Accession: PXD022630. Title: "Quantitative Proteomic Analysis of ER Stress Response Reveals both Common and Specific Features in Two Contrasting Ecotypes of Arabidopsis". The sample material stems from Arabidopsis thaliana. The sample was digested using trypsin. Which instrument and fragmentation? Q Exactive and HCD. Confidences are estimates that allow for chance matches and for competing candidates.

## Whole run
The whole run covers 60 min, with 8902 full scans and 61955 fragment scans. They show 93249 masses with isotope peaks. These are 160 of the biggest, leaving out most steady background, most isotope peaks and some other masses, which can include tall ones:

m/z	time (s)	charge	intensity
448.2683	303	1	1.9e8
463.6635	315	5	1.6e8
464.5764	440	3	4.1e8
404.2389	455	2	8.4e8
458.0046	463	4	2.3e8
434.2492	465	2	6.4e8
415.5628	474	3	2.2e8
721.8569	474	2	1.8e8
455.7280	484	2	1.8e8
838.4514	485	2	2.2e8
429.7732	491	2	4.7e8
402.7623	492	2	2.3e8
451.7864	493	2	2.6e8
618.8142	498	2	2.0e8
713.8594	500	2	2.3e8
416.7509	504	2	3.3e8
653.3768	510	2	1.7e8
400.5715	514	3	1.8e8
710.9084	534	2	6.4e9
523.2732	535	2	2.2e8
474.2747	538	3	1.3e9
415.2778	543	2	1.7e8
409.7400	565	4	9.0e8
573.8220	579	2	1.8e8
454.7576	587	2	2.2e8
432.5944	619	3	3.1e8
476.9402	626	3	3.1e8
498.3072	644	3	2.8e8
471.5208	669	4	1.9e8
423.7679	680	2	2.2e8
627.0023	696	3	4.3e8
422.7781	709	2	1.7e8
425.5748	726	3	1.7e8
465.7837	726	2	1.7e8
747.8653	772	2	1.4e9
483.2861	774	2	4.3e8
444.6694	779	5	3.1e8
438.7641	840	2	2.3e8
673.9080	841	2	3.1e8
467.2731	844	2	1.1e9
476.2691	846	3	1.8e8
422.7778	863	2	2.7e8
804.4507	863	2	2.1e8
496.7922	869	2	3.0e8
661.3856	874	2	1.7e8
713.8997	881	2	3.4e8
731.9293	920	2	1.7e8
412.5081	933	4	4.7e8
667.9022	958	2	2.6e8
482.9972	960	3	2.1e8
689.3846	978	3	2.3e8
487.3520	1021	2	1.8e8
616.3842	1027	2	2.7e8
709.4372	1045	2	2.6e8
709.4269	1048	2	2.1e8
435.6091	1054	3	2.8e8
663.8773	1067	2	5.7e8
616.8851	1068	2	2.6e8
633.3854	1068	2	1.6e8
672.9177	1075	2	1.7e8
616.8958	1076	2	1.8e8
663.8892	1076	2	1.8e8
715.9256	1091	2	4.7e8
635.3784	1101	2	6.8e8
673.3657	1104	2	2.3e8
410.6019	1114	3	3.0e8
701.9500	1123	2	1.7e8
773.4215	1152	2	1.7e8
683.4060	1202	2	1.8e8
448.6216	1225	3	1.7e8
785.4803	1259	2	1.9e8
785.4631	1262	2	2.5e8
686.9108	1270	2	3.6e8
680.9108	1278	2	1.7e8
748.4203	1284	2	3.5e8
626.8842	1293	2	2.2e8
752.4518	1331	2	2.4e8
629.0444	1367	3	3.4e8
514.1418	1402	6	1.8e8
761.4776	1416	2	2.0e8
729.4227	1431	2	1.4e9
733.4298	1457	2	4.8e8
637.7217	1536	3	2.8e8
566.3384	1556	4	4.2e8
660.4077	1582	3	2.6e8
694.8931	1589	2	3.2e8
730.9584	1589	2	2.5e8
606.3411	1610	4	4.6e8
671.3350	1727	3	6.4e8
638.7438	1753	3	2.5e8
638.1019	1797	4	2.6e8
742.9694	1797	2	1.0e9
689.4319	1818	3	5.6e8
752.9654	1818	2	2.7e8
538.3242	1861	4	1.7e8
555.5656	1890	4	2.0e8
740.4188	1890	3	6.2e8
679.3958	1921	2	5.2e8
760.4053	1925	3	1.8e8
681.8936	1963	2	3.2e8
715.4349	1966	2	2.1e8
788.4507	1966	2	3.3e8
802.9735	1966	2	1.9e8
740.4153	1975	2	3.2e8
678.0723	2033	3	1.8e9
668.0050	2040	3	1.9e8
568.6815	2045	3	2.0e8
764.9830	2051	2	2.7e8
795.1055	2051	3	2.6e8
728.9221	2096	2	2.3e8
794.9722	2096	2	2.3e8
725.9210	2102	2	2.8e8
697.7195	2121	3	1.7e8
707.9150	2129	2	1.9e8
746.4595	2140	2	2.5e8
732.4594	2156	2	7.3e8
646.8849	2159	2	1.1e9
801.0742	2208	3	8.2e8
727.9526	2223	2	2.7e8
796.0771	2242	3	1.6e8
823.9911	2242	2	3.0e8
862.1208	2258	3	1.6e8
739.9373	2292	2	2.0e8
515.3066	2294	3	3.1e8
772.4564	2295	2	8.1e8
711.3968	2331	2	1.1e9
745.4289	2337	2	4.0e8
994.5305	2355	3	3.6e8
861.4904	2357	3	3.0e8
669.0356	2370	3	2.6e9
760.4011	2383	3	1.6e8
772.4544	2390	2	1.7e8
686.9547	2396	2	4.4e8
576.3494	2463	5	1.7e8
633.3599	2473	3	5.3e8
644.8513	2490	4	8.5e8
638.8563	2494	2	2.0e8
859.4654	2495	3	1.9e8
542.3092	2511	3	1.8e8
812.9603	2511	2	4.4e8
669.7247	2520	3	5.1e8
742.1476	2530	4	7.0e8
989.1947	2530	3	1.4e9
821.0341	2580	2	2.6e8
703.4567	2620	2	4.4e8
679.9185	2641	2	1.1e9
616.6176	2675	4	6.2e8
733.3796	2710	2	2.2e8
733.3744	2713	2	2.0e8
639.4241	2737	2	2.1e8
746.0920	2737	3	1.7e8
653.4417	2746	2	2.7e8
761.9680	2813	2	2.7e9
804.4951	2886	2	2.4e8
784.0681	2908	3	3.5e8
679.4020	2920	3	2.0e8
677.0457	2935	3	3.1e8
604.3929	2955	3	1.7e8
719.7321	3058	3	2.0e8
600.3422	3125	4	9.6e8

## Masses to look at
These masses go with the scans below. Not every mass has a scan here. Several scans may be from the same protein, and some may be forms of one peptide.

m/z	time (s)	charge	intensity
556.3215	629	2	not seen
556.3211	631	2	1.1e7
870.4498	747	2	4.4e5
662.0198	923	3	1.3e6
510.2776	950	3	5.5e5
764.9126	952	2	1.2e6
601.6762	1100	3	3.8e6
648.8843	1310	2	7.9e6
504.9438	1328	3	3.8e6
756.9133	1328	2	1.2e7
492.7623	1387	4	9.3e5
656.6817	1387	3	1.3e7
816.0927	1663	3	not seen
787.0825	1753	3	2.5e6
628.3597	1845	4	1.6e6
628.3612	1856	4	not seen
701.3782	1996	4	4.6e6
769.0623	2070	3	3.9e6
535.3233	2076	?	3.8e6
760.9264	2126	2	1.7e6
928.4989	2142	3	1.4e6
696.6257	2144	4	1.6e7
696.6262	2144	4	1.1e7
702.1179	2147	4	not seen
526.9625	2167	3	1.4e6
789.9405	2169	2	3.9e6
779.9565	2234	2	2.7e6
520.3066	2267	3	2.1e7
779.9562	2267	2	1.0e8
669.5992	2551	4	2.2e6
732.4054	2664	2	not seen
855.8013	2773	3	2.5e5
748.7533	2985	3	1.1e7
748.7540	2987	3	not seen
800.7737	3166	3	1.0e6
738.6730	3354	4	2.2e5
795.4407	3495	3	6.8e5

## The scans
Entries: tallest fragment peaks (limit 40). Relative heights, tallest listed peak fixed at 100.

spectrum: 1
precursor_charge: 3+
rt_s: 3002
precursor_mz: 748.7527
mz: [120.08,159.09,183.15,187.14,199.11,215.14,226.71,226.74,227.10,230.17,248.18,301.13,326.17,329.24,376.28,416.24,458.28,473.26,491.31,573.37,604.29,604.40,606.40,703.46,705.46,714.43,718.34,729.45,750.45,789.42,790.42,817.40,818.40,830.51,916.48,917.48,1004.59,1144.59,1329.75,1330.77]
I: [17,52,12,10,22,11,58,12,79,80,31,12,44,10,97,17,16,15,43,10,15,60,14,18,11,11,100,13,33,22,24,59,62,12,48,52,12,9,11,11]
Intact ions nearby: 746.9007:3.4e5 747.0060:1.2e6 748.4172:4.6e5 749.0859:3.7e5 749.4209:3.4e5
Call: (+229.16)-ADGMNVVPEVWNVLDK(+229.16)
Estimated confidence: near certain, 99%
Identified fragments:
718.34	b5
376.28	y1
230.17	intact tag
227.10	int. PE
604.40	y3
159.09	imm W
917.48	b7 iso1
916.48	b7
326.17	int. VPE
491.31	y2
199.11	int. PE-CO
703.46	y4
416.24	b2
473.26	b3
604.29	b4
301.13	int. WN

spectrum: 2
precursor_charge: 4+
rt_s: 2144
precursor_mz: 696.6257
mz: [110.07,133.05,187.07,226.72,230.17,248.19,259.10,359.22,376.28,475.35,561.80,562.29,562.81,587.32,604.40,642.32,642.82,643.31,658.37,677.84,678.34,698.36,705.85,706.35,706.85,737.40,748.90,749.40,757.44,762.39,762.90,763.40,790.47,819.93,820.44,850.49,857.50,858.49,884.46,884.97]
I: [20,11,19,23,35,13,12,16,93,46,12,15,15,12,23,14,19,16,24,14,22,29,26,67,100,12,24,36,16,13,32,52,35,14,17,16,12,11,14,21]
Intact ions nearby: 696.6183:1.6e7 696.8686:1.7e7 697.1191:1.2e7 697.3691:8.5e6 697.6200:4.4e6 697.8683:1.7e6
Call: (+229.16)-EPMVIGHEC(+57.02)AGIIEEVGEEVK(+229.16)
Estimated confidence: near certain, 99%
Identified fragments:
376.28	y1
475.35	y2
230.17	intact tag
790.47	y5
705.85	b11²⁺
604.40	y3
110.07	imm H
359.22	b1
762.39	b12²⁺
587.32	b3
561.80	b8²⁺
133.05	imm C(cam)

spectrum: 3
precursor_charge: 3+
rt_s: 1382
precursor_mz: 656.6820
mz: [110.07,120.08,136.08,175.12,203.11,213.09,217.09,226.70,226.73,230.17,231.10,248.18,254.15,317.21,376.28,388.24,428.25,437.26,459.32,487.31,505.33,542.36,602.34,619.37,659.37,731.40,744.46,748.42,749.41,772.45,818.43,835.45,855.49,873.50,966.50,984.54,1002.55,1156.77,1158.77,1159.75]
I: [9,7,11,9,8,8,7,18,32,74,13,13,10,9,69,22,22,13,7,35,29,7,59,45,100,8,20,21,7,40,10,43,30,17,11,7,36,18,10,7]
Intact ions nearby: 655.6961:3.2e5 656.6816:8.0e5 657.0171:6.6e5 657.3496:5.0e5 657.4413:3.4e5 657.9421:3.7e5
Call: (+229.16)-SAVDGLTEMSENEK(+229.16)
Estimated confidence: near certain, 99%
Identified fragments:
659.37	b5
230.17	intact tag
376.28	y1
602.34	b4
619.37	y3
835.45	y5
772.45	b6
1002.55	b8
487.31	b3
855.49	b7-H2O
505.33	y2
388.24	b2
748.42	y4
744.46	a6
873.50	b7
231.10	int. TE
966.50	y6
818.43	y5-NH3
317.21	b1
213.09	int. TE-H2O
203.11	int. TE-CO
217.09	int. SE
749.41	y4 iso1
984.54	b8-H2O
459.32	a3

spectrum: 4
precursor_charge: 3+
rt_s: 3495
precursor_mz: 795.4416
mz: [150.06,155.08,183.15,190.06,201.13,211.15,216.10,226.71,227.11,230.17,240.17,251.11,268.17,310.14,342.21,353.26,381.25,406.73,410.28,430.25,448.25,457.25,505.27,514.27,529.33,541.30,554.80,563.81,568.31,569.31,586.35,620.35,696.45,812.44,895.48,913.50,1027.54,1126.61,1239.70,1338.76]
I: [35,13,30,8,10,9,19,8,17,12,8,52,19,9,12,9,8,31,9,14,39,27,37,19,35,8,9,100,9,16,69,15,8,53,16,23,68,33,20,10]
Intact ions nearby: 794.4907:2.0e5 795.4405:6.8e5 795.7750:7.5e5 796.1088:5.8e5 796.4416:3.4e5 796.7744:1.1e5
Call: (+229.16)-AEVGPETNVLVMGAGPIGLVTM
Estimated confidence: near certain, 99%
Identified fragments:
586.35	b4
1027.54	b8
812.44	b6
251.11	y2
529.33	b3
150.06	y1
1126.61	b9
183.15	int. PI-CO
913.50	b7
1239.70	b10
216.10	int. TN
268.17	int. GPI
227.11	int. PE
895.48	b7-H2O
155.08	int. GP
230.17	intact tag
1338.76	b11
201.13	int. VT
211.15	int. PI
381.25	int. PIGL

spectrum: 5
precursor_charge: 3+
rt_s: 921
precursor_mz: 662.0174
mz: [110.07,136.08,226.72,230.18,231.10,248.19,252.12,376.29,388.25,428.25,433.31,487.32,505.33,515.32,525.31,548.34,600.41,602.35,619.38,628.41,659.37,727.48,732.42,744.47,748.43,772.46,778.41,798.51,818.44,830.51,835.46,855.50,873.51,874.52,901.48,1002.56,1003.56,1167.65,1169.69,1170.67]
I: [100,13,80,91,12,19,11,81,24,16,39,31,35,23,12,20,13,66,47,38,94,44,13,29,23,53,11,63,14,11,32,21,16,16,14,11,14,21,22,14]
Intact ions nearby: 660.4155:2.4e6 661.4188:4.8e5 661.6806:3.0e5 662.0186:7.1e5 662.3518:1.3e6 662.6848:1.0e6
Relative to scan 3, this peptide measures about 16.01 Da heavier. The peaks in common include that scan's b6, b7, b8, y1, y2, y3, y4 and y5.
Call: (+229.16)-SAVDGLTEM(+15.99)SENEK(+229.16)
Estimated confidence: near certain, 99%
Identified fragments:
659.37	b5
230.18	intact tag
376.29	y1
602.35	b4
772.46	b6
619.38	y3
505.33	y2
835.46	y5
487.32	b3
744.47	a6
388.25	b2
748.43	y4
855.50	b7-H2O
874.52	b7 iso1
873.51	b7
818.44	y5-NH3
1003.56	b8 iso1
231.10	int. TE
1002.56	b8

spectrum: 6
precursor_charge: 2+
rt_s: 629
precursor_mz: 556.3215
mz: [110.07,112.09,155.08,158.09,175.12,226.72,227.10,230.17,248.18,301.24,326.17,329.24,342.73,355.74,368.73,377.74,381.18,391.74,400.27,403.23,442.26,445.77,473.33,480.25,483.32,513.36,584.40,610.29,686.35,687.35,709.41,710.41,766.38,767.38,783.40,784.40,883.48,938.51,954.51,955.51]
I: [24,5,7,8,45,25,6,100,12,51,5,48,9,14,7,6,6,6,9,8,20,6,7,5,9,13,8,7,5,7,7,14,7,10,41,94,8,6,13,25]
Call: (+229.16)-VPGPEVER
Estimated confidence: near certain, 99%
Identified fragments:
230.17	intact tag
301.24	a1
329.24	b1
175.12	y1
783.40	y7
483.32	b3
403.23	y3
158.09	y1-NH3
709.41	b5
766.38	y7-NH3
381.18	int. PGPE
326.17	int. PEV
112.09	imm R-NH3
480.25	int. PGPEV
686.35	y6

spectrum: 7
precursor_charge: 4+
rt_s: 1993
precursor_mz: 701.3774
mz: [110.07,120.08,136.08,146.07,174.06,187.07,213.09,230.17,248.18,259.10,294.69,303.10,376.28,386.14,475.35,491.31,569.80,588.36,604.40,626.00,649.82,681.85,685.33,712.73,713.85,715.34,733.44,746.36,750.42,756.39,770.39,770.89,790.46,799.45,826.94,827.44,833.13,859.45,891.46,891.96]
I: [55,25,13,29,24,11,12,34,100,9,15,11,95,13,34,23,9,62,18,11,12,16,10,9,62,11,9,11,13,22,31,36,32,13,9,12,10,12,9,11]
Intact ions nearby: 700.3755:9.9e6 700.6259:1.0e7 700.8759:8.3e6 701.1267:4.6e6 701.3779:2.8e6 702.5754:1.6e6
Call: (+229.16)-EPM(+15.99)VIGHEC(+57.02)AGIIEEVGEEVK(+229.16) via the M+3 peak
Estimated confidence: near certain, 98%
Identified fragments:
376.28	y1
713.85	b11²⁺
110.07	imm H
770.89	b12²⁺ iso1
475.35	y2
230.17	intact tag
790.46	y5
770.39	b12²⁺
649.82	b9²⁺
827.44	b13²⁺ iso1
187.07	int. GE
685.33	b10²⁺
733.44	y4
569.80	b8²⁺
259.10	int. EE
826.94	b13²⁺

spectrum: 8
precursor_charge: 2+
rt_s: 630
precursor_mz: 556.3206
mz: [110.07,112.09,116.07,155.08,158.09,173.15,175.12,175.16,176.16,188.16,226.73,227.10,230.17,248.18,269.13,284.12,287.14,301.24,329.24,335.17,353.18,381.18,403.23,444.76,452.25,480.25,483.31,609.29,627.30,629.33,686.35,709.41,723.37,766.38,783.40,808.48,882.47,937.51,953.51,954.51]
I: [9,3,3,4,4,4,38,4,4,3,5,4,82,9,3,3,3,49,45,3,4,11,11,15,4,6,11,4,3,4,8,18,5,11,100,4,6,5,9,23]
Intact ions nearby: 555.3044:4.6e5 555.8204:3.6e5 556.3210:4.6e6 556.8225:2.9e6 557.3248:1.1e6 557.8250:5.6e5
The same precursor as scan 6 and at about the same time. Shared peaks include scan 6's b1, b3, b5, y1, y3, y6 and y7.
Call: (+229.16)-VPGPEVER
Estimated confidence: very likely, 90%
Identified fragments:
783.40	y7
230.17	intact tag
301.24	a1
329.24	b1
175.12	y1
709.41	b5
766.38	y7-NH3
381.18	int. PGPE
483.31	b3
403.23	y3
686.35	y6
480.25	int. PGPEV
227.10	int. PE
609.29	int. PGPEVE
158.09	y1-NH3
629.33	y5
808.48	b6
155.08	int. PG
112.09	imm R-NH3
287.14	y2-NH3
284.12	int. GPE

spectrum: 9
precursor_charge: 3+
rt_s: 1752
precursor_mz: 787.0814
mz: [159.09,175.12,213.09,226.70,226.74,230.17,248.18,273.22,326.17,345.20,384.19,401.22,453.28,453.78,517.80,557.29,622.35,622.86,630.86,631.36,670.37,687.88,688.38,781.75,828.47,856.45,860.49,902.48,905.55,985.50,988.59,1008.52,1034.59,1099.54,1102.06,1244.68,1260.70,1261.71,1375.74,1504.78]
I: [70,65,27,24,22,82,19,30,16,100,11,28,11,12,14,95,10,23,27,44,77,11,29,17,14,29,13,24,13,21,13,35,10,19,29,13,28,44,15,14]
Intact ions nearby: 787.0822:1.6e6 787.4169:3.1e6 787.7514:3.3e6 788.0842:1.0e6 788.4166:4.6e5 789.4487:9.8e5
Call: (+229.16)-DPDLWENPEEFK(+229.16)PER
Estimated confidence: near certain, 99%
Identified fragments:
345.20	b1
557.29	b3
230.17	intact tag
670.37	b4
159.09	imm W
175.12	y1
1261.71	y8 iso1
856.45	b5
1260.70	y8
401.22	y3
213.09	int. PD
630.86	y8²⁺
985.50	b6
1099.54	b7
326.17	int. PDL
828.47	a5
517.80	y6²⁺
860.49	int. PEEFK(+229.16)
905.55	y5
453.78	y5²⁺ iso1
687.88	y9²⁺
384.19	y3-NH3
453.28	y5²⁺
1034.59	y6

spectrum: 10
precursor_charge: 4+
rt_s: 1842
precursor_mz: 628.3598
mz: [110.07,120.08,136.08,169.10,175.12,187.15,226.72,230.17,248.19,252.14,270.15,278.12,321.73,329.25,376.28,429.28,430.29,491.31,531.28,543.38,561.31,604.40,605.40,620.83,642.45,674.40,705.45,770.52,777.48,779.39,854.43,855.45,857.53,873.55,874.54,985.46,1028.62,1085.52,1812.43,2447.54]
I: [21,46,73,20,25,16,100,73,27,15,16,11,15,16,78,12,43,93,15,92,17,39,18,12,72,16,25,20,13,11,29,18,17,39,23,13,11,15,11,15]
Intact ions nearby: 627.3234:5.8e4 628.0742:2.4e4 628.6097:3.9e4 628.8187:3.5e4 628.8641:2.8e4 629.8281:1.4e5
Call: (+229.16)-VTIVQSSTVYNDTPATLDK(+229.16)
Estimated confidence: likely, 65%
Competing matches: (+229.16)-VTIVQSSTVYNDTPATIDK(+229.16) (long shot, 30%)
These differ only by I and L, which have the same mass.
Identified fragments, assuming the first:
491.31	y2
543.38	b3
376.28	y1
136.08	imm Y
230.17	intact tag
642.45	b4
430.29	b2
873.55	y6
604.40	y3
705.45	y4
874.54	y6 iso1
169.10	int. PA
770.52	b5
605.40	y3 iso1
857.53	b6
270.15	int. TPA
329.25	b1
252.14	int. TPA-H2O
1028.62	b8-NH3
278.12	int. YN

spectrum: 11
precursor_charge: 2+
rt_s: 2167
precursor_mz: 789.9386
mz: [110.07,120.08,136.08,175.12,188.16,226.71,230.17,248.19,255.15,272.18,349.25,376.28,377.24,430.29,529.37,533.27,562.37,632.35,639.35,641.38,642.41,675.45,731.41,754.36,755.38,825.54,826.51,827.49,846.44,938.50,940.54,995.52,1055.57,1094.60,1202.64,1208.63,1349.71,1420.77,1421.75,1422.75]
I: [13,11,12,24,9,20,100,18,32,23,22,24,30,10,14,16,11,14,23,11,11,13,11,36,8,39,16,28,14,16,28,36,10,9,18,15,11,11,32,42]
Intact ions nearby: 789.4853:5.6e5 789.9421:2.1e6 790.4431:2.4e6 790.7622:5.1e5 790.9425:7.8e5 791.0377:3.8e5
Call: (+229.16)-FFDN(+0.98)AIGVNVPR
Estimated confidence: near certain, 99%
Identified fragments:
230.17	intact tag
754.36	b4
995.52	b7
255.15	y2-NH3
377.24	b1
940.54	y9
175.12	y1
272.18	y2
639.35	b3
349.25	a1
1202.64	y11
938.50	b6
1208.63	b9
120.08	imm F
641.38	y6
1055.57	y10
1094.60	b8
755.38	b4 iso1

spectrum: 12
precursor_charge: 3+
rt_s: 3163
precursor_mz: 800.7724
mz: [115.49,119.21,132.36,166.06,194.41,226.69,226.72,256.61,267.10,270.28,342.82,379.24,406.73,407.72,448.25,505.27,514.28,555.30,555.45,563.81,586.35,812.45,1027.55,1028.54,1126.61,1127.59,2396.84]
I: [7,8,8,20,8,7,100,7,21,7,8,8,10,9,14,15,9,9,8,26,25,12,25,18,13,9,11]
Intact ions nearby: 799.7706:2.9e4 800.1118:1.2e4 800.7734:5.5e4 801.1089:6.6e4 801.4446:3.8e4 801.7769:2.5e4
Against scan 4, this peptide measures about 15.99 Da heavier. The peaks in common include scan 4's b4, b6, b8 and b9. Shifted by that mass: that scan's y1 to 166.06, y2 to 267.10.
Call: (+229.16)-AEVGPETNVLVMGAGPIGLVTM(+15.99)
Estimated confidence: very likely, 90%
Identified fragments:
586.35	b4
1027.55	b8
267.10	y2
166.06	y1
1028.54	b8 iso1
1126.61	b9
812.45	b6

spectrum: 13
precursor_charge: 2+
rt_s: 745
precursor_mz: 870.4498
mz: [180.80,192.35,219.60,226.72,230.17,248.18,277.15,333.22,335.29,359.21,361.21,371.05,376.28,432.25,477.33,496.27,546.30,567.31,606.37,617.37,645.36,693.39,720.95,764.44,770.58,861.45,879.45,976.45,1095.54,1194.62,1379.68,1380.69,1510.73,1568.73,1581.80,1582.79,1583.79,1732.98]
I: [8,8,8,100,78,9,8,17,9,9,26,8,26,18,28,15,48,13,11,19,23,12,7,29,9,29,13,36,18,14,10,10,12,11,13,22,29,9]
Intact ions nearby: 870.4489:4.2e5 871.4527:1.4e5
Call: (+229.16)-MANVSEDASETK(+229.16)
Estimated confidence: very likely, 90%
Identified fragments:
230.17	intact tag
546.30	b3
976.45	b7
861.45	b6
764.44	y5
477.33	y2
361.21	b1
376.28	y1
645.36	b4
617.37	a4
1095.54	y8
432.25	b2
333.22	a1
1194.62	y9
879.45	y6
693.39	y4
606.37	y3
1380.69	y11 iso1
1379.68	y11

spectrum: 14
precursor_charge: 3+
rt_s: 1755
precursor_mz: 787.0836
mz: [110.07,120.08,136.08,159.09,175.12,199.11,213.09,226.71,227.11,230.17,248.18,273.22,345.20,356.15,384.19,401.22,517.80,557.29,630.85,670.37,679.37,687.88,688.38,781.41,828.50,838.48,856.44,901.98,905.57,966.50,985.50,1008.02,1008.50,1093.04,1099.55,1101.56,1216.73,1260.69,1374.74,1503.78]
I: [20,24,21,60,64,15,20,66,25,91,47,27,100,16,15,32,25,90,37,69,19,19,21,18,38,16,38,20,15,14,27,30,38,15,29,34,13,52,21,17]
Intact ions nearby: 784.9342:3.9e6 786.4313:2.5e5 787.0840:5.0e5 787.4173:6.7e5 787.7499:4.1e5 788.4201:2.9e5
Same precursor as scan 9 and at about the same time. Shared peaks include scan 9's b7, y1, y3, y5, y6²⁺, y8, y8²⁺ and y9²⁺.
Call: (+229.16)-DPDLWENPEEFK(+229.16)PER
Estimated confidence: near certain, 99%
Identified fragments:
345.20	b1
230.17	intact tag
557.29	b3
670.37	b4
175.12	y1
159.09	imm W
1260.69	y8
630.85	y8²⁺
401.22	y3
1008.02	y14²⁺
1099.55	b7
985.50	b6
227.11	int. PE
517.80	y6²⁺
120.08	imm F
688.38	y9²⁺ iso1
1374.74	y9
213.09	int. PD
901.98	y12²⁺
687.88	y9²⁺
679.37	y9-NH3²⁺
781.41	precursor-NH3³⁺
1503.78	y10
356.15	int. PEE
905.57	y5
199.11	int. PE-CO
384.19	y3-NH3

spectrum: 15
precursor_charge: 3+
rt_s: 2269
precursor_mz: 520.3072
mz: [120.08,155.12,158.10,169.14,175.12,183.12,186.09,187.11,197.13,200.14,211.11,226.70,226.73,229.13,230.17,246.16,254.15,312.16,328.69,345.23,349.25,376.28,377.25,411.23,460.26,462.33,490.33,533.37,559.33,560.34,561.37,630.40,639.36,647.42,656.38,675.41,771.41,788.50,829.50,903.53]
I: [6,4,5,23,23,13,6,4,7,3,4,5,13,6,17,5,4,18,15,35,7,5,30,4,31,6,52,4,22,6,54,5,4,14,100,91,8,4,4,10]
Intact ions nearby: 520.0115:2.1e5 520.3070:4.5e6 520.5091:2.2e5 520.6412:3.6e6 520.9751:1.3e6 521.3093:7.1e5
Call: (+229.16)-FLANIDPVDVAR
Estimated confidence: near certain, 99%
Identified fragments:
656.38	y6
675.41	b4
561.37	b3
490.33	b2
345.23	y3
460.26	y4
377.25	b1
175.12	y1
169.14	int. PV-CO
559.33	y5
312.16	int. DPV
230.17	intact tag
328.69	y6²⁺
647.42	a4
903.53	b6
771.41	y7
349.25	a1
197.13	int. PV
120.08	imm F
462.33	a2
560.34	y5 iso1
186.09	int. AN
158.10	y1-NH3
246.16	y2
639.36	y6-NH3
533.37	a3
411.23	int. PVDV
788.50	b5

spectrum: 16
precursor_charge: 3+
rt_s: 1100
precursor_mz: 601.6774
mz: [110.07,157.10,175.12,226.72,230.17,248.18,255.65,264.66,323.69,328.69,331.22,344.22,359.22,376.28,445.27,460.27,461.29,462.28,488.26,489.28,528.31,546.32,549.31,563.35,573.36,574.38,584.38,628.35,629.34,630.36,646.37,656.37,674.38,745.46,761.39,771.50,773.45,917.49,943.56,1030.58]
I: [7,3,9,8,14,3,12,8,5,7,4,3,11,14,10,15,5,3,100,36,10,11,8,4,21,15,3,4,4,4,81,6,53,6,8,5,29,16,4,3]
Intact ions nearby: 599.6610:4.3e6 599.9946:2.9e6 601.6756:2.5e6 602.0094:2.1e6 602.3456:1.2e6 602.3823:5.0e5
Call: (+229.16)-NTTQVIGVDPSSTVR
Estimated confidence: near certain, 99%
Identified fragments:
646.37	y6
674.38	b4
773.45	b5
917.49	y9
230.17	intact tag
546.32	b3
445.27	b2
528.31	b3-H2O
175.12	y1
761.39	y7
549.31	y5
745.46	a5
656.37	b4-H2O
323.69	y6²⁺
628.35	y6-H2O
943.56	b7
157.10	int. GV
1030.58	y10
344.22	b1
462.28	y4

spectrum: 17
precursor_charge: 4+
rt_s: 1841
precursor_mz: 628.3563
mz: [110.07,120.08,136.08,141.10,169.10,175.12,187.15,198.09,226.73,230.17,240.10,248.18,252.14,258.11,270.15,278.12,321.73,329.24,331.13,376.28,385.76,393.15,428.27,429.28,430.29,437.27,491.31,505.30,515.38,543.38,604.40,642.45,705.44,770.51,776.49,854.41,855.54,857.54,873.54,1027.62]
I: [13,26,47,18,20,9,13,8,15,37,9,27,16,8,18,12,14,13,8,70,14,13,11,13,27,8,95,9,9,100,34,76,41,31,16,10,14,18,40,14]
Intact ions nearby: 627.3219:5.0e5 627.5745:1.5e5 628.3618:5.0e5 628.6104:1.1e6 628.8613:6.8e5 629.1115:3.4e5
Call: (+229.16)-VTIVQSSTVYNDTPATLDK(+229.16)
Estimated confidence: likely, 65%
Competing matches: (+229.16)-VTIVQSSTVYNDTPATIDK(+229.16) (long shot, 30%)
These differ only by I and L, which have the same mass.
Identified fragments, assuming the first:
543.38	b3
491.31	y2
642.45	b4
376.28	y1
136.08	imm Y
705.44	y4
873.54	y6
230.17	intact tag
604.40	y3
770.51	b5
430.29	b2
169.10	int. PA
857.54	b6
270.15	int. TPA
141.10	int. PA-CO
252.14	int. TPA-H2O
776.49	y5
1027.62	b8-H2O
393.15	int. YND
329.24	b1
278.12	int. YN
428.27	y6-H2O²⁺
515.38	a3
331.13	int. NDT
437.27	y6²⁺

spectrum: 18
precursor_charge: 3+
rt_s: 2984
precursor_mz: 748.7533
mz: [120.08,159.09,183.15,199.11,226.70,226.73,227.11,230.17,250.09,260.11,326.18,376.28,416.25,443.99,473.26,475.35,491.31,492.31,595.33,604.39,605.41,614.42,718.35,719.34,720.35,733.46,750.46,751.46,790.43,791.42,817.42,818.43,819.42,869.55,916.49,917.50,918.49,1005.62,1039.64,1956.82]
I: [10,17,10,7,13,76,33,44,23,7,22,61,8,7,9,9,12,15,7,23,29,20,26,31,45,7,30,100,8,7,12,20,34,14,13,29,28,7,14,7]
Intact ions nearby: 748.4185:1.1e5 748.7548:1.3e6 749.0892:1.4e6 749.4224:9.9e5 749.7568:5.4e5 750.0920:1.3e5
The same precursor as scan 1 and at about the same time. Recurring here: scan 1's b2, b3, b5, b7, y1, y2 and y3.
Call: (+229.16)-ADGMNVVPEVWNVLDK(+229.16)
Estimated confidence: near certain, 99%
Identified fragments:
376.28	y1
230.17	intact tag
718.35	b5
604.39	y3
326.18	int. VPE
159.09	imm W
916.49	b7
491.31	y2
817.42	b6
473.26	b3
416.25	b2

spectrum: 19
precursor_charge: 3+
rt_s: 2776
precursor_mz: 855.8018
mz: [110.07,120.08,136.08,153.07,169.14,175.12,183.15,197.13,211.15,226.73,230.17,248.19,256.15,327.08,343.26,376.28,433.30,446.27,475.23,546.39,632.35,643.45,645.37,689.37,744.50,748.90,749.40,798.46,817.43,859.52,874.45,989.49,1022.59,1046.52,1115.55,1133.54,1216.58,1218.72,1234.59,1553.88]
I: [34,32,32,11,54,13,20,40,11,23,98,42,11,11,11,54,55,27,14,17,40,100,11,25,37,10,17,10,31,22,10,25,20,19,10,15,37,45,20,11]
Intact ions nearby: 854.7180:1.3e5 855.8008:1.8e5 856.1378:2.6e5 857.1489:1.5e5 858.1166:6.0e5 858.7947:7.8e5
Call: (+229.16)-CIWGQGDGSTIPVYDTPIGK(+229.16)
Estimated confidence: near certain, 99%
Identified fragments:
643.45	y4
230.17	intact tag
433.30	y2
376.28	y1
169.14	int. PV-CO
1218.72	y9
632.35	b3
197.13	int. PV
1216.58	b10-H2O
744.50	y5
136.08	imm Y
817.43	b5
446.27	b2
989.49	b7
689.37	b4
859.52	y6
183.15	int. IP-CO
1022.59	y7
1234.59	b10
1046.52	b8
546.39	y3
1133.54	b9
475.23	int. PVYD
211.15	int. IP
1115.55	b9-H2O
874.45	b6

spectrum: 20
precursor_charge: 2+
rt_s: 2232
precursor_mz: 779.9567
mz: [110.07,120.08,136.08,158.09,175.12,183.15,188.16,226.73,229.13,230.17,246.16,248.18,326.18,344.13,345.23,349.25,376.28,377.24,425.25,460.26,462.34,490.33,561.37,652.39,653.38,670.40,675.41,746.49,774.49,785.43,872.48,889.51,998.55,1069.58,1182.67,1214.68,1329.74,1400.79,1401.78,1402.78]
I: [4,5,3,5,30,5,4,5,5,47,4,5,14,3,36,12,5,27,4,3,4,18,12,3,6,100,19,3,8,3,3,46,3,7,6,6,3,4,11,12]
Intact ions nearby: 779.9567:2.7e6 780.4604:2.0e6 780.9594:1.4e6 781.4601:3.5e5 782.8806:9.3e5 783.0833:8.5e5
Same neutral mass as scan 15, at another charge. Recurring here: scan 15's b1, b2, b3, b4, y1, y2, y3 and y4.
Call: (+229.16)-FLANIDPVDVAR
Estimated confidence: near certain, 99%
Identified fragments:
230.17	intact tag
345.23	y3
175.12	y1
377.24	b1
675.41	b4
490.33	b2
326.18	int. IDP
561.37	b3
349.25	a1
1069.58	y10
1182.67	y11
1214.68	b9
158.09	y1-NH3
229.13	y2-NH3
120.08	imm F
425.25	int. IDPV
246.16	y2
462.34	a2
998.55	y9
460.26	y4

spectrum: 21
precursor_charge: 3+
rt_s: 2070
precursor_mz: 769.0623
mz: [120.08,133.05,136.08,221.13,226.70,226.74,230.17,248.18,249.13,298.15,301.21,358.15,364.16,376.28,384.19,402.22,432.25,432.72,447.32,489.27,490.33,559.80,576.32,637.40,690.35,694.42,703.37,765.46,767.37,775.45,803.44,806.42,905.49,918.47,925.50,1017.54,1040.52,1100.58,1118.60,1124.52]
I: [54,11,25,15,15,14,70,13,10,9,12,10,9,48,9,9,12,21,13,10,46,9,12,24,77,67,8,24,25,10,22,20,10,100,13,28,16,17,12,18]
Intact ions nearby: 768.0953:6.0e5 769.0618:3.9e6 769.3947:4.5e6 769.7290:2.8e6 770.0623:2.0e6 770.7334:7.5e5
Call: (+229.16)-AMGSNIDVTFDC(+57.02)AGFNK(+229.16)
Estimated confidence: near certain, 99%
Identified fragments:
918.47	b7
690.35	b5
230.17	intact tag
694.42	y4
120.08	imm F
376.28	y1
490.33	y2
1017.54	b8
765.46	y5
637.40	y3
803.44	b6
1100.58	b9-H2O
1040.52	y7
221.13	int. TF-CO
925.50	y6
576.32	b4
1118.60	b9
432.25	b2
301.21	b1
133.05	imm C(cam)
489.27	b3
775.45	a6
249.13	int. TF
364.16	int. TFD
Probable second peptide in the scan: (+229.16)-FM(+15.99)QDPMEIYVDDEAK(+229.16) [z=3] - y2 447.32, b4 767.37, y5 806.42, y6 905.49, b7 1124.52

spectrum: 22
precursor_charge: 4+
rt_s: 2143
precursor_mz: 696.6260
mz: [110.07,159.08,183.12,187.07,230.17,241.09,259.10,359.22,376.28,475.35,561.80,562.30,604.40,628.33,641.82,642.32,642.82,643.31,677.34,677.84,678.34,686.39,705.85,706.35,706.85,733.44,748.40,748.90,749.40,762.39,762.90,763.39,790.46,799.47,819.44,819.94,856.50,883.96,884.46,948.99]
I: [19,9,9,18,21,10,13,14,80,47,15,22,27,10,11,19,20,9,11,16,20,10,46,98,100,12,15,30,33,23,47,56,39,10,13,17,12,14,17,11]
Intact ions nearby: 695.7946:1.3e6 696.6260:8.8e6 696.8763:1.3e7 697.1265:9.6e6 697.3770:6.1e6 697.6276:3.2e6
Same precursor as scan 2 and at about the same time. The peaks in common include that scan's b1, b8²⁺, b11²⁺, b12²⁺, y1, y2, y3 and y5.
Call: (+229.16)-EPMVIGHEC(+57.02)AGIIEEVGEEVK(+229.16)
Estimated confidence: near certain, 99%
Identified fragments:
376.28	y1
475.35	y2
705.85	b11²⁺
790.46	y5
604.40	y3
762.39	b12²⁺
562.30	b8²⁺ iso1
230.17	intact tag
678.34	b10²⁺ iso2
110.07	imm H
677.84	b10²⁺ iso1
561.80	b8²⁺
359.22	b1
856.50	b6
733.44	y4
641.82	b9²⁺
677.34	b10²⁺
686.39	b4
799.47	b5

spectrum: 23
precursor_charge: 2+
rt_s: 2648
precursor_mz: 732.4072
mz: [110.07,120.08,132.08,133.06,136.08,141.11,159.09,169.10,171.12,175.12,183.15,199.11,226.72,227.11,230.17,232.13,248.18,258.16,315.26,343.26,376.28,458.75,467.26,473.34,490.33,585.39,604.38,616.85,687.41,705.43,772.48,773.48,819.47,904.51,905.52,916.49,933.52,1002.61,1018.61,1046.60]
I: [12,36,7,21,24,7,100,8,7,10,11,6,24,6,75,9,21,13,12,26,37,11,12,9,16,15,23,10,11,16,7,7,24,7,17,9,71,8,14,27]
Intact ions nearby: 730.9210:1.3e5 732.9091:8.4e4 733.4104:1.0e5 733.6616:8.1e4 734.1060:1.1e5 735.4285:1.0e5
Call: (+229.16)-IFNTNNLWVN
Estimated confidence: near certain, 99%
Identified fragments:
159.09	imm W
230.17	intact tag
933.52	b6
120.08	imm F
1046.60	b7
343.26	b1
819.47	b5
604.38	b3
133.06	y1
905.52	a6
705.43	b4
490.33	b2
1018.61	a7
315.26	a1
916.49	b6-NH3
232.13	y2

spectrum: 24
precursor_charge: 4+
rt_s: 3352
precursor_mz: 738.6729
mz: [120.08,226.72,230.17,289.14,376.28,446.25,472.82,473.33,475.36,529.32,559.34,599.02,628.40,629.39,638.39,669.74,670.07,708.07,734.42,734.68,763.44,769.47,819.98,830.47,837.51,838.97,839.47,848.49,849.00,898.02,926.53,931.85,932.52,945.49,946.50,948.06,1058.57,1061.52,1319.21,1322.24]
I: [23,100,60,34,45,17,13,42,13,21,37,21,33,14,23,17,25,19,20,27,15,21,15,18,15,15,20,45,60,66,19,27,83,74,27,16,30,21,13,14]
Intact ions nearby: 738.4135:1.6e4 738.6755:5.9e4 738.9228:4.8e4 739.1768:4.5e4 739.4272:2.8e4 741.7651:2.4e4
Call: (+229.16)-GELVSDDLVVGIIDEAMNK(+229.16)PK(+229.16) plus a sodium ion in place of a proton (+21.982 Da), site not determined
Estimated confidence: very likely, 90%
Identified fragments:
945.49	b7
898.02	y12²⁺
849.00	y11²⁺ iso1
230.17	intact tag
848.49	y11²⁺
376.28	y1
473.33	y2
628.40	b4
1058.57	b8
734.68	precursor-NH3⁴⁺ iso1
946.50	b7 iso1
670.07	y14³⁺ iso1
638.39	y7²⁺
599.02	y12³⁺
529.32	b3
734.42	precursor-NH3⁴⁺
839.47	y11-H2O²⁺
708.07	y15³⁺
830.47	b6
669.74	y14³⁺
819.98	y10²⁺
763.44	y9²⁺
629.39	y7-H2O²⁺
472.82	y4²⁺

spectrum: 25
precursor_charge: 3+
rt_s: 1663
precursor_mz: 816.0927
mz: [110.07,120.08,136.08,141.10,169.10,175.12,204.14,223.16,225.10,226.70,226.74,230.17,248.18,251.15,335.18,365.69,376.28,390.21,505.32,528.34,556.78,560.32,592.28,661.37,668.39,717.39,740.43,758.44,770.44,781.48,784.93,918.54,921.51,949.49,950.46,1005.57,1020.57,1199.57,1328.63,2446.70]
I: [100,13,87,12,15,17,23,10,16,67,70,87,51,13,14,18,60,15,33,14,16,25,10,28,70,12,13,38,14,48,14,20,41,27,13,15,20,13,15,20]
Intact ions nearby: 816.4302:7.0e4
Call: (+229.16)-C(+57.02)GLTSSNYSELSHLYEK(+229.16)
Estimated confidence: near certain, 99%
Identified fragments:
110.07	imm H
230.17	intact tag
136.08	imm Y
668.39	y3
376.28	y1
781.48	y4
505.32	y2
661.37	b4
949.49	b7
560.32	b3
918.54	y5
225.10	int. SH
1005.57	y6
1328.63	b10
390.21	b1
251.15	int. HL
1199.57	b9
223.16	int. HL-CO

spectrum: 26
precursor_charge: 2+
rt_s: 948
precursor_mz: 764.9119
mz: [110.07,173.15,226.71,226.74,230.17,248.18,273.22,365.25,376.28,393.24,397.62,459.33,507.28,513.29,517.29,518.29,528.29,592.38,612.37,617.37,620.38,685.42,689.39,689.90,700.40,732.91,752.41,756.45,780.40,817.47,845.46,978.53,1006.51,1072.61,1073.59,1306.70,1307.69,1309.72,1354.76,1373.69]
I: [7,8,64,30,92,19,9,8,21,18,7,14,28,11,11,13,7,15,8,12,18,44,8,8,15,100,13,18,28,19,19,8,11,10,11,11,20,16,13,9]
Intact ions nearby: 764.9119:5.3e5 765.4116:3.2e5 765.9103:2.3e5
Call: (+229.16)-YNLC(+57.02)PEM(+15.99)K(+229.16)
Estimated confidence: near certain, 99%
Identified fragments:
732.91	precursor-CH4SO²⁺
230.17	intact tag
685.42	y4-CH4SO
507.28	b2
780.40	b4
376.28	y1
845.46	y5-CH4SO
620.38	b3
393.24	b1
592.38	a3
459.33	y2-CH4SO
752.41	a4
1006.51	b6
365.25	a1

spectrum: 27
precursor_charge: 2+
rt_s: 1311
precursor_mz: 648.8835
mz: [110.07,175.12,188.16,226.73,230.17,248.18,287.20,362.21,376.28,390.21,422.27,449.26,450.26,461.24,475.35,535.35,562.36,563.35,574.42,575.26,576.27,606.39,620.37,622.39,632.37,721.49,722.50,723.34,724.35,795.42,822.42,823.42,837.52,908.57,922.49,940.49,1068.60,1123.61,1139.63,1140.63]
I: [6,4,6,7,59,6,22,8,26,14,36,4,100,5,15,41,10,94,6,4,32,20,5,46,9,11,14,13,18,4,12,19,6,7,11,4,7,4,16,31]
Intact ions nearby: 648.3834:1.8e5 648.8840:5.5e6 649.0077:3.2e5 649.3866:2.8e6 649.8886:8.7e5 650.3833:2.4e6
Call: (+229.16)-C(+57.02)ADFVVK(+229.16)
Estimated confidence: near certain, 99%
Identified fragments:
230.17	intact tag
576.27	b3
376.28	y1
475.35	y2
390.21	b1
723.34	b4
822.42	b5
721.49	y4
362.21	a1
574.42	y3
461.24	b2

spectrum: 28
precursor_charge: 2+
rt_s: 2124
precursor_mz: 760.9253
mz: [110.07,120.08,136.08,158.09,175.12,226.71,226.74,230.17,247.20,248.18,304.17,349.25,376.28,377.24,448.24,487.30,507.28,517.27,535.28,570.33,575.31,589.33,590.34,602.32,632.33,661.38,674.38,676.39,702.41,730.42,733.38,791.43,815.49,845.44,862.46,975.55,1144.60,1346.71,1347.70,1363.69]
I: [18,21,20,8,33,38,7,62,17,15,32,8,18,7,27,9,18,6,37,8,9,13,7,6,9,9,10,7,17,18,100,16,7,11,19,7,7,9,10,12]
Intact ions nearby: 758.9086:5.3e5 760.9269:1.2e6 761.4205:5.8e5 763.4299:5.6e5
Call: (+229.16)-FAIDDAILEER
Estimated confidence: near certain, 99%
Identified fragments:
230.17	intact tag
175.12	y1
304.17	y2
120.08	imm F
862.46	b6
730.42	y6
791.43	b5
845.44	y7
1347.70	b10 iso1
1346.71	b10
158.09	y1-NH3
349.25	a1
377.24	b1
975.55	b7
1144.60	y10
676.39	b4

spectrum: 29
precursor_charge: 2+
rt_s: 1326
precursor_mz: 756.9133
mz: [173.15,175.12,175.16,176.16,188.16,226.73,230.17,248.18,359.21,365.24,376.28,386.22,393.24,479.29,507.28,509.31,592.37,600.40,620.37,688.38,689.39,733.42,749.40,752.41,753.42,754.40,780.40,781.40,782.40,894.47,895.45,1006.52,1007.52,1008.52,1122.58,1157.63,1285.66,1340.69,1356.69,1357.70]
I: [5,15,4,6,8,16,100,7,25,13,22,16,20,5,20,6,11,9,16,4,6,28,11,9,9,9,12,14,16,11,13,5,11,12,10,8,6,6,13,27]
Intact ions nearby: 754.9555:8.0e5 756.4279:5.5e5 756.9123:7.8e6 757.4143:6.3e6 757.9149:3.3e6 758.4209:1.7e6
Compared with scan 26, the neutral mass is about 16.00 Da lighter. Shared peaks include scan 26's b1, b2, b3, b4, b6 and y1.
Call: (+229.16)-YNLC(+57.02)PEMK(+229.16)
Estimated confidence: near certain, 99%
Identified fragments:
230.17	intact tag
733.42	y4
376.28	y1
507.28	b2
393.24	b1
620.37	b3
365.24	a1
780.40	b4
592.37	a3
752.41	a4
479.29	a2
1006.52	b6

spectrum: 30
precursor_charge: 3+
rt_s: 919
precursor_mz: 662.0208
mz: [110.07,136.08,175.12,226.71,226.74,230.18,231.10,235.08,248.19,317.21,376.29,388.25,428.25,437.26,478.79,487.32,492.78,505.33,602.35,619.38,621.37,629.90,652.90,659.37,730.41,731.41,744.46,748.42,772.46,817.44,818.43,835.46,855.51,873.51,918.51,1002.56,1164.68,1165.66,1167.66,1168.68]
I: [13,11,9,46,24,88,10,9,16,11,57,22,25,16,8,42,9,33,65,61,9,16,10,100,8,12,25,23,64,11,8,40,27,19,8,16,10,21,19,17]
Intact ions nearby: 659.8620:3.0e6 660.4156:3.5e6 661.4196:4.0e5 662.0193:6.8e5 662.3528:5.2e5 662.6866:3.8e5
The same precursor as scan 5 and at about the same time. The peaks in common include scan 5's b6, b7, b8, y1, y2, y3, y4 and y5.
Call: (+229.16)-SAVDGLTEM(+15.99)SENEK(+229.16)
Estimated confidence: very likely, 90%
Identified fragments:
659.37	b5
230.18	intact tag
602.35	b4
772.46	b6
619.38	y3
376.29	y1
487.32	b3
835.46	y5
505.33	y2
855.51	b7-H2O
744.46	a6
748.42	y4
388.25	b2
873.51	b7
1002.56	b8
317.21	b1
817.44	y5-H2O
231.10	int. TE
235.08	int. M(+15.99)S
730.41	y4-H2O
918.51	y6-CH4SO
818.43	y5-NH3

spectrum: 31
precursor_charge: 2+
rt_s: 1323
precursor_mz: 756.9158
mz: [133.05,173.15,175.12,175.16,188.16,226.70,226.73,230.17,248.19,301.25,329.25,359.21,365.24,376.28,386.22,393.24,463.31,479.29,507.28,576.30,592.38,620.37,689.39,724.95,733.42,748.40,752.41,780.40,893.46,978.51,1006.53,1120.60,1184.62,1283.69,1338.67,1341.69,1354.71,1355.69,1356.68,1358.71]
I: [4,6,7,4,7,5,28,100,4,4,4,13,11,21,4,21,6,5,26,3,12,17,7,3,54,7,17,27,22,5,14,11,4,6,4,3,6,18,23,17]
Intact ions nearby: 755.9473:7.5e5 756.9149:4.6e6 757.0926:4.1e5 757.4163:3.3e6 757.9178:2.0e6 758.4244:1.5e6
Same precursor as scan 29 and at about the same time. The peaks in common include scan 29's b1, b2, b3, b4, y1 and y4.
Call: (+229.16)-YNLC(+57.02)PEMK(+229.16)
Estimated confidence: near certain, 99%
Identified fragments:
230.17	intact tag
733.42	y4
780.40	b4
507.28	b2
893.46	y5
376.28	y1
393.24	b1
620.37	b3
752.41	a4
592.38	a3
1120.60	y7
365.24	a1
748.40	precursor-NH3²⁺
479.29	a2
133.05	imm C(cam)

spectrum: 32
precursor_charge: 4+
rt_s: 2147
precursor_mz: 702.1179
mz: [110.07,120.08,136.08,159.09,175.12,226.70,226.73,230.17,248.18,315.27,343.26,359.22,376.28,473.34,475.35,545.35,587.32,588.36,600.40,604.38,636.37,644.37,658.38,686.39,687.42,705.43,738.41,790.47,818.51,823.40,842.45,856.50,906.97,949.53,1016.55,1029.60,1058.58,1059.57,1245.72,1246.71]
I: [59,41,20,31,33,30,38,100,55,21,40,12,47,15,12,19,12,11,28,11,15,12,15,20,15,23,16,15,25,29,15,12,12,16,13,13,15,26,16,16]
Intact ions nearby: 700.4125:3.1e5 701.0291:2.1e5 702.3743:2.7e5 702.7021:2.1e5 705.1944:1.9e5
Compared with scan 22, this peptide measures about 21.97 Da heavier. Shared peaks include scan 22's b1, b4, b6, y1, y2, y3 and y5.
Call: (+229.16)-EPMVIGHEC(+57.02)AGIIEEVGEEVK(+229.16) plus a sodium ion in place of a proton (+21.982 Da), site not determined
Estimated confidence: very likely, 90%
Identified fragments:
230.17	intact tag
110.07	imm H
376.28	y1
686.39	b4
790.47	y5
842.45	y13²⁺
658.38	a4
856.50	b6
359.22	b1
587.32	b3
906.97	y14²⁺
475.35	y2
604.38	y3

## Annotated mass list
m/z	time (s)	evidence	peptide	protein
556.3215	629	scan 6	(+229.16)-VPGPEVER	NIT3 (or a close relative)
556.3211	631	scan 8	(+229.16)-VPGPEVER	NIT3 (or a close relative)
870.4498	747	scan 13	(+229.16)-MANVSEDASETK(+229.16)	UGP1
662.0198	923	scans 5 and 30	(+229.16)-SAVDGLTEM(+15.99)SENEK(+229.16)	UGP1
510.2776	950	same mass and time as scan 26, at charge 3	(+229.16)-YNLC(+57.02)PEM(+15.99)K(+229.16)	SDH
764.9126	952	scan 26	(+229.16)-YNLC(+57.02)PEM(+15.99)K(+229.16)	SDH
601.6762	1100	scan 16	(+229.16)-NTTQVIGVDPSSTVR	NIT3
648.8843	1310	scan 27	(+229.16)-C(+57.02)ADFVVK(+229.16)	SDH
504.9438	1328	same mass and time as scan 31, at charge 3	(+229.16)-YNLC(+57.02)PEMK(+229.16)	SDH
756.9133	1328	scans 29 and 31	(+229.16)-YNLC(+57.02)PEMK(+229.16)	SDH
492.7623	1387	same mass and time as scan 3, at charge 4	(+229.16)-SAVDGLTEMSENEK(+229.16)	UGP1
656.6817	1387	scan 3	(+229.16)-SAVDGLTEMSENEK(+229.16)	UGP1
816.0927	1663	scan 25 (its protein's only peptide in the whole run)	(+229.16)-C(+57.02)GLTSSNYSELSHLYEK(+229.16)	GPX1 (rests on one peptide)
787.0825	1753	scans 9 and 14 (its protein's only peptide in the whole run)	(+229.16)-DPDLWENPEEFK(+229.16)PER	CYP71B23 (rests on one peptide)
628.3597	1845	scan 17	(+229.16)-VTIVQSSTVYNDTPATLDK(+229.16) (I or L uncertain)	NIT3 (or a close relative)
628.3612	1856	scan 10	(+229.16)-VTIVQSSTVYNDTPATLDK(+229.16) (I or L uncertain)	NIT3 (or a close relative)
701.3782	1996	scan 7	(+229.16)-EPM(+15.99)VIGHEC(+57.02)AGIIEEVGEEVK(+229.16) via the M+3 peak	SDH
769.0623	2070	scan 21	(+229.16)-AMGSNIDVTFDC(+57.02)AGFNK(+229.16)	SDH
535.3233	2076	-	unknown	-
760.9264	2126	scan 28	(+229.16)-FAIDDAILEER	ATP:AMP phosphotransferase (A0A7G2FIH1)
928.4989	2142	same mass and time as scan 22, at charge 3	(+229.16)-EPMVIGHEC(+57.02)AGIIEEVGEEVK(+229.16)	SDH
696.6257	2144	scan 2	(+229.16)-EPMVIGHEC(+57.02)AGIIEEVGEEVK(+229.16)	SDH
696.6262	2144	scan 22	(+229.16)-EPMVIGHEC(+57.02)AGIIEEVGEEVK(+229.16)	SDH
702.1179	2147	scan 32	(+229.16)-EPMVIGHEC(+57.02)AGIIEEVGEEVK(+229.16) and a sodium ion in place of a proton (+21.982 Da), position not fixed by the fragments	SDH
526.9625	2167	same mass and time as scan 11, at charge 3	(+229.16)-FFDN(+0.98)AIGVNVPR	UGP1 (or a close relative)
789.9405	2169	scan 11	(+229.16)-FFDN(+0.98)AIGVNVPR	UGP1 (or a close relative)
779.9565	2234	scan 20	(+229.16)-FLANIDPVDVAR	PGIC
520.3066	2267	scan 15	(+229.16)-FLANIDPVDVAR	PGIC
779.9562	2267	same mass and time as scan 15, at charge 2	(+229.16)-FLANIDPVDVAR	PGIC
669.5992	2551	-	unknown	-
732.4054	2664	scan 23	(+229.16)-IFNTNNLWVN	UGP1 (or a close relative)
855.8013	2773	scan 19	(+229.16)-CIWGQGDGSTIPVYDTPIGK(+229.16)	NIT3 (or a close relative)
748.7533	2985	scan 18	(+229.16)-ADGMNVVPEVWNVLDK(+229.16)	PGIC
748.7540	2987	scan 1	(+229.16)-ADGMNVVPEVWNVLDK(+229.16)	PGIC
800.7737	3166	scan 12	(+229.16)-AEVGPETNVLVMGAGPIGLVTM(+15.99)	SDH
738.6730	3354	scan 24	(+229.16)-GELVSDDLVVGIIDEAMNK(+229.16)PK(+229.16) and a sodium ion in place of a proton (+21.982 Da), position not fixed by the fragments	ATP:AMP phosphotransferase (A0A7G2FIH1)
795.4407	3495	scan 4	(+229.16)-AEVGPETNVLVMGAGPIGLVTM	SDH

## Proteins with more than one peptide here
- Scans 1, 15, 18 and 20: 2 peptides of Glucose-6-phosphate isomerase, cytosolic (PGIC, P34795). These scans cover residues 111-126 and 186-197 of its 560 residues.
- Scans 2, 4, 7, 12, 21, 22, 26, 27, 29, 31 and 32: 5 peptides of Sorbitol dehydrogenase (SDH, Q9FJ95). These scans cover residues 66-93, 120-127, 177-198 and 250-266 of its 364 residues.
- Scans 3, 5, 11, 13, 23 and 30: 4 peptides of UTP--glucose-1-phosphate uridylyltransferase 1 (UGP1, P57751). These scans cover residues 14-27, 64-75, 292-301 and 343-354 of its 470 residues. 2 of the peptides could also come from a close relative.
- Scans 6, 8, 10, 16, 17 and 19: 4 peptides of Nitrilase 3 (NIT3, P46010). These scans cover residues 12-45, 102-109 and 161-180 of its 346 residues. 3 of the peptides could also come from a close relative.
- Scans 24 and 28: 2 peptides of ATP:AMP phosphotransferase (AT9943_LOCUS22941, A0A7G2FIH1). These scans cover residues 766-786 and 823-833 of its 2539 residues.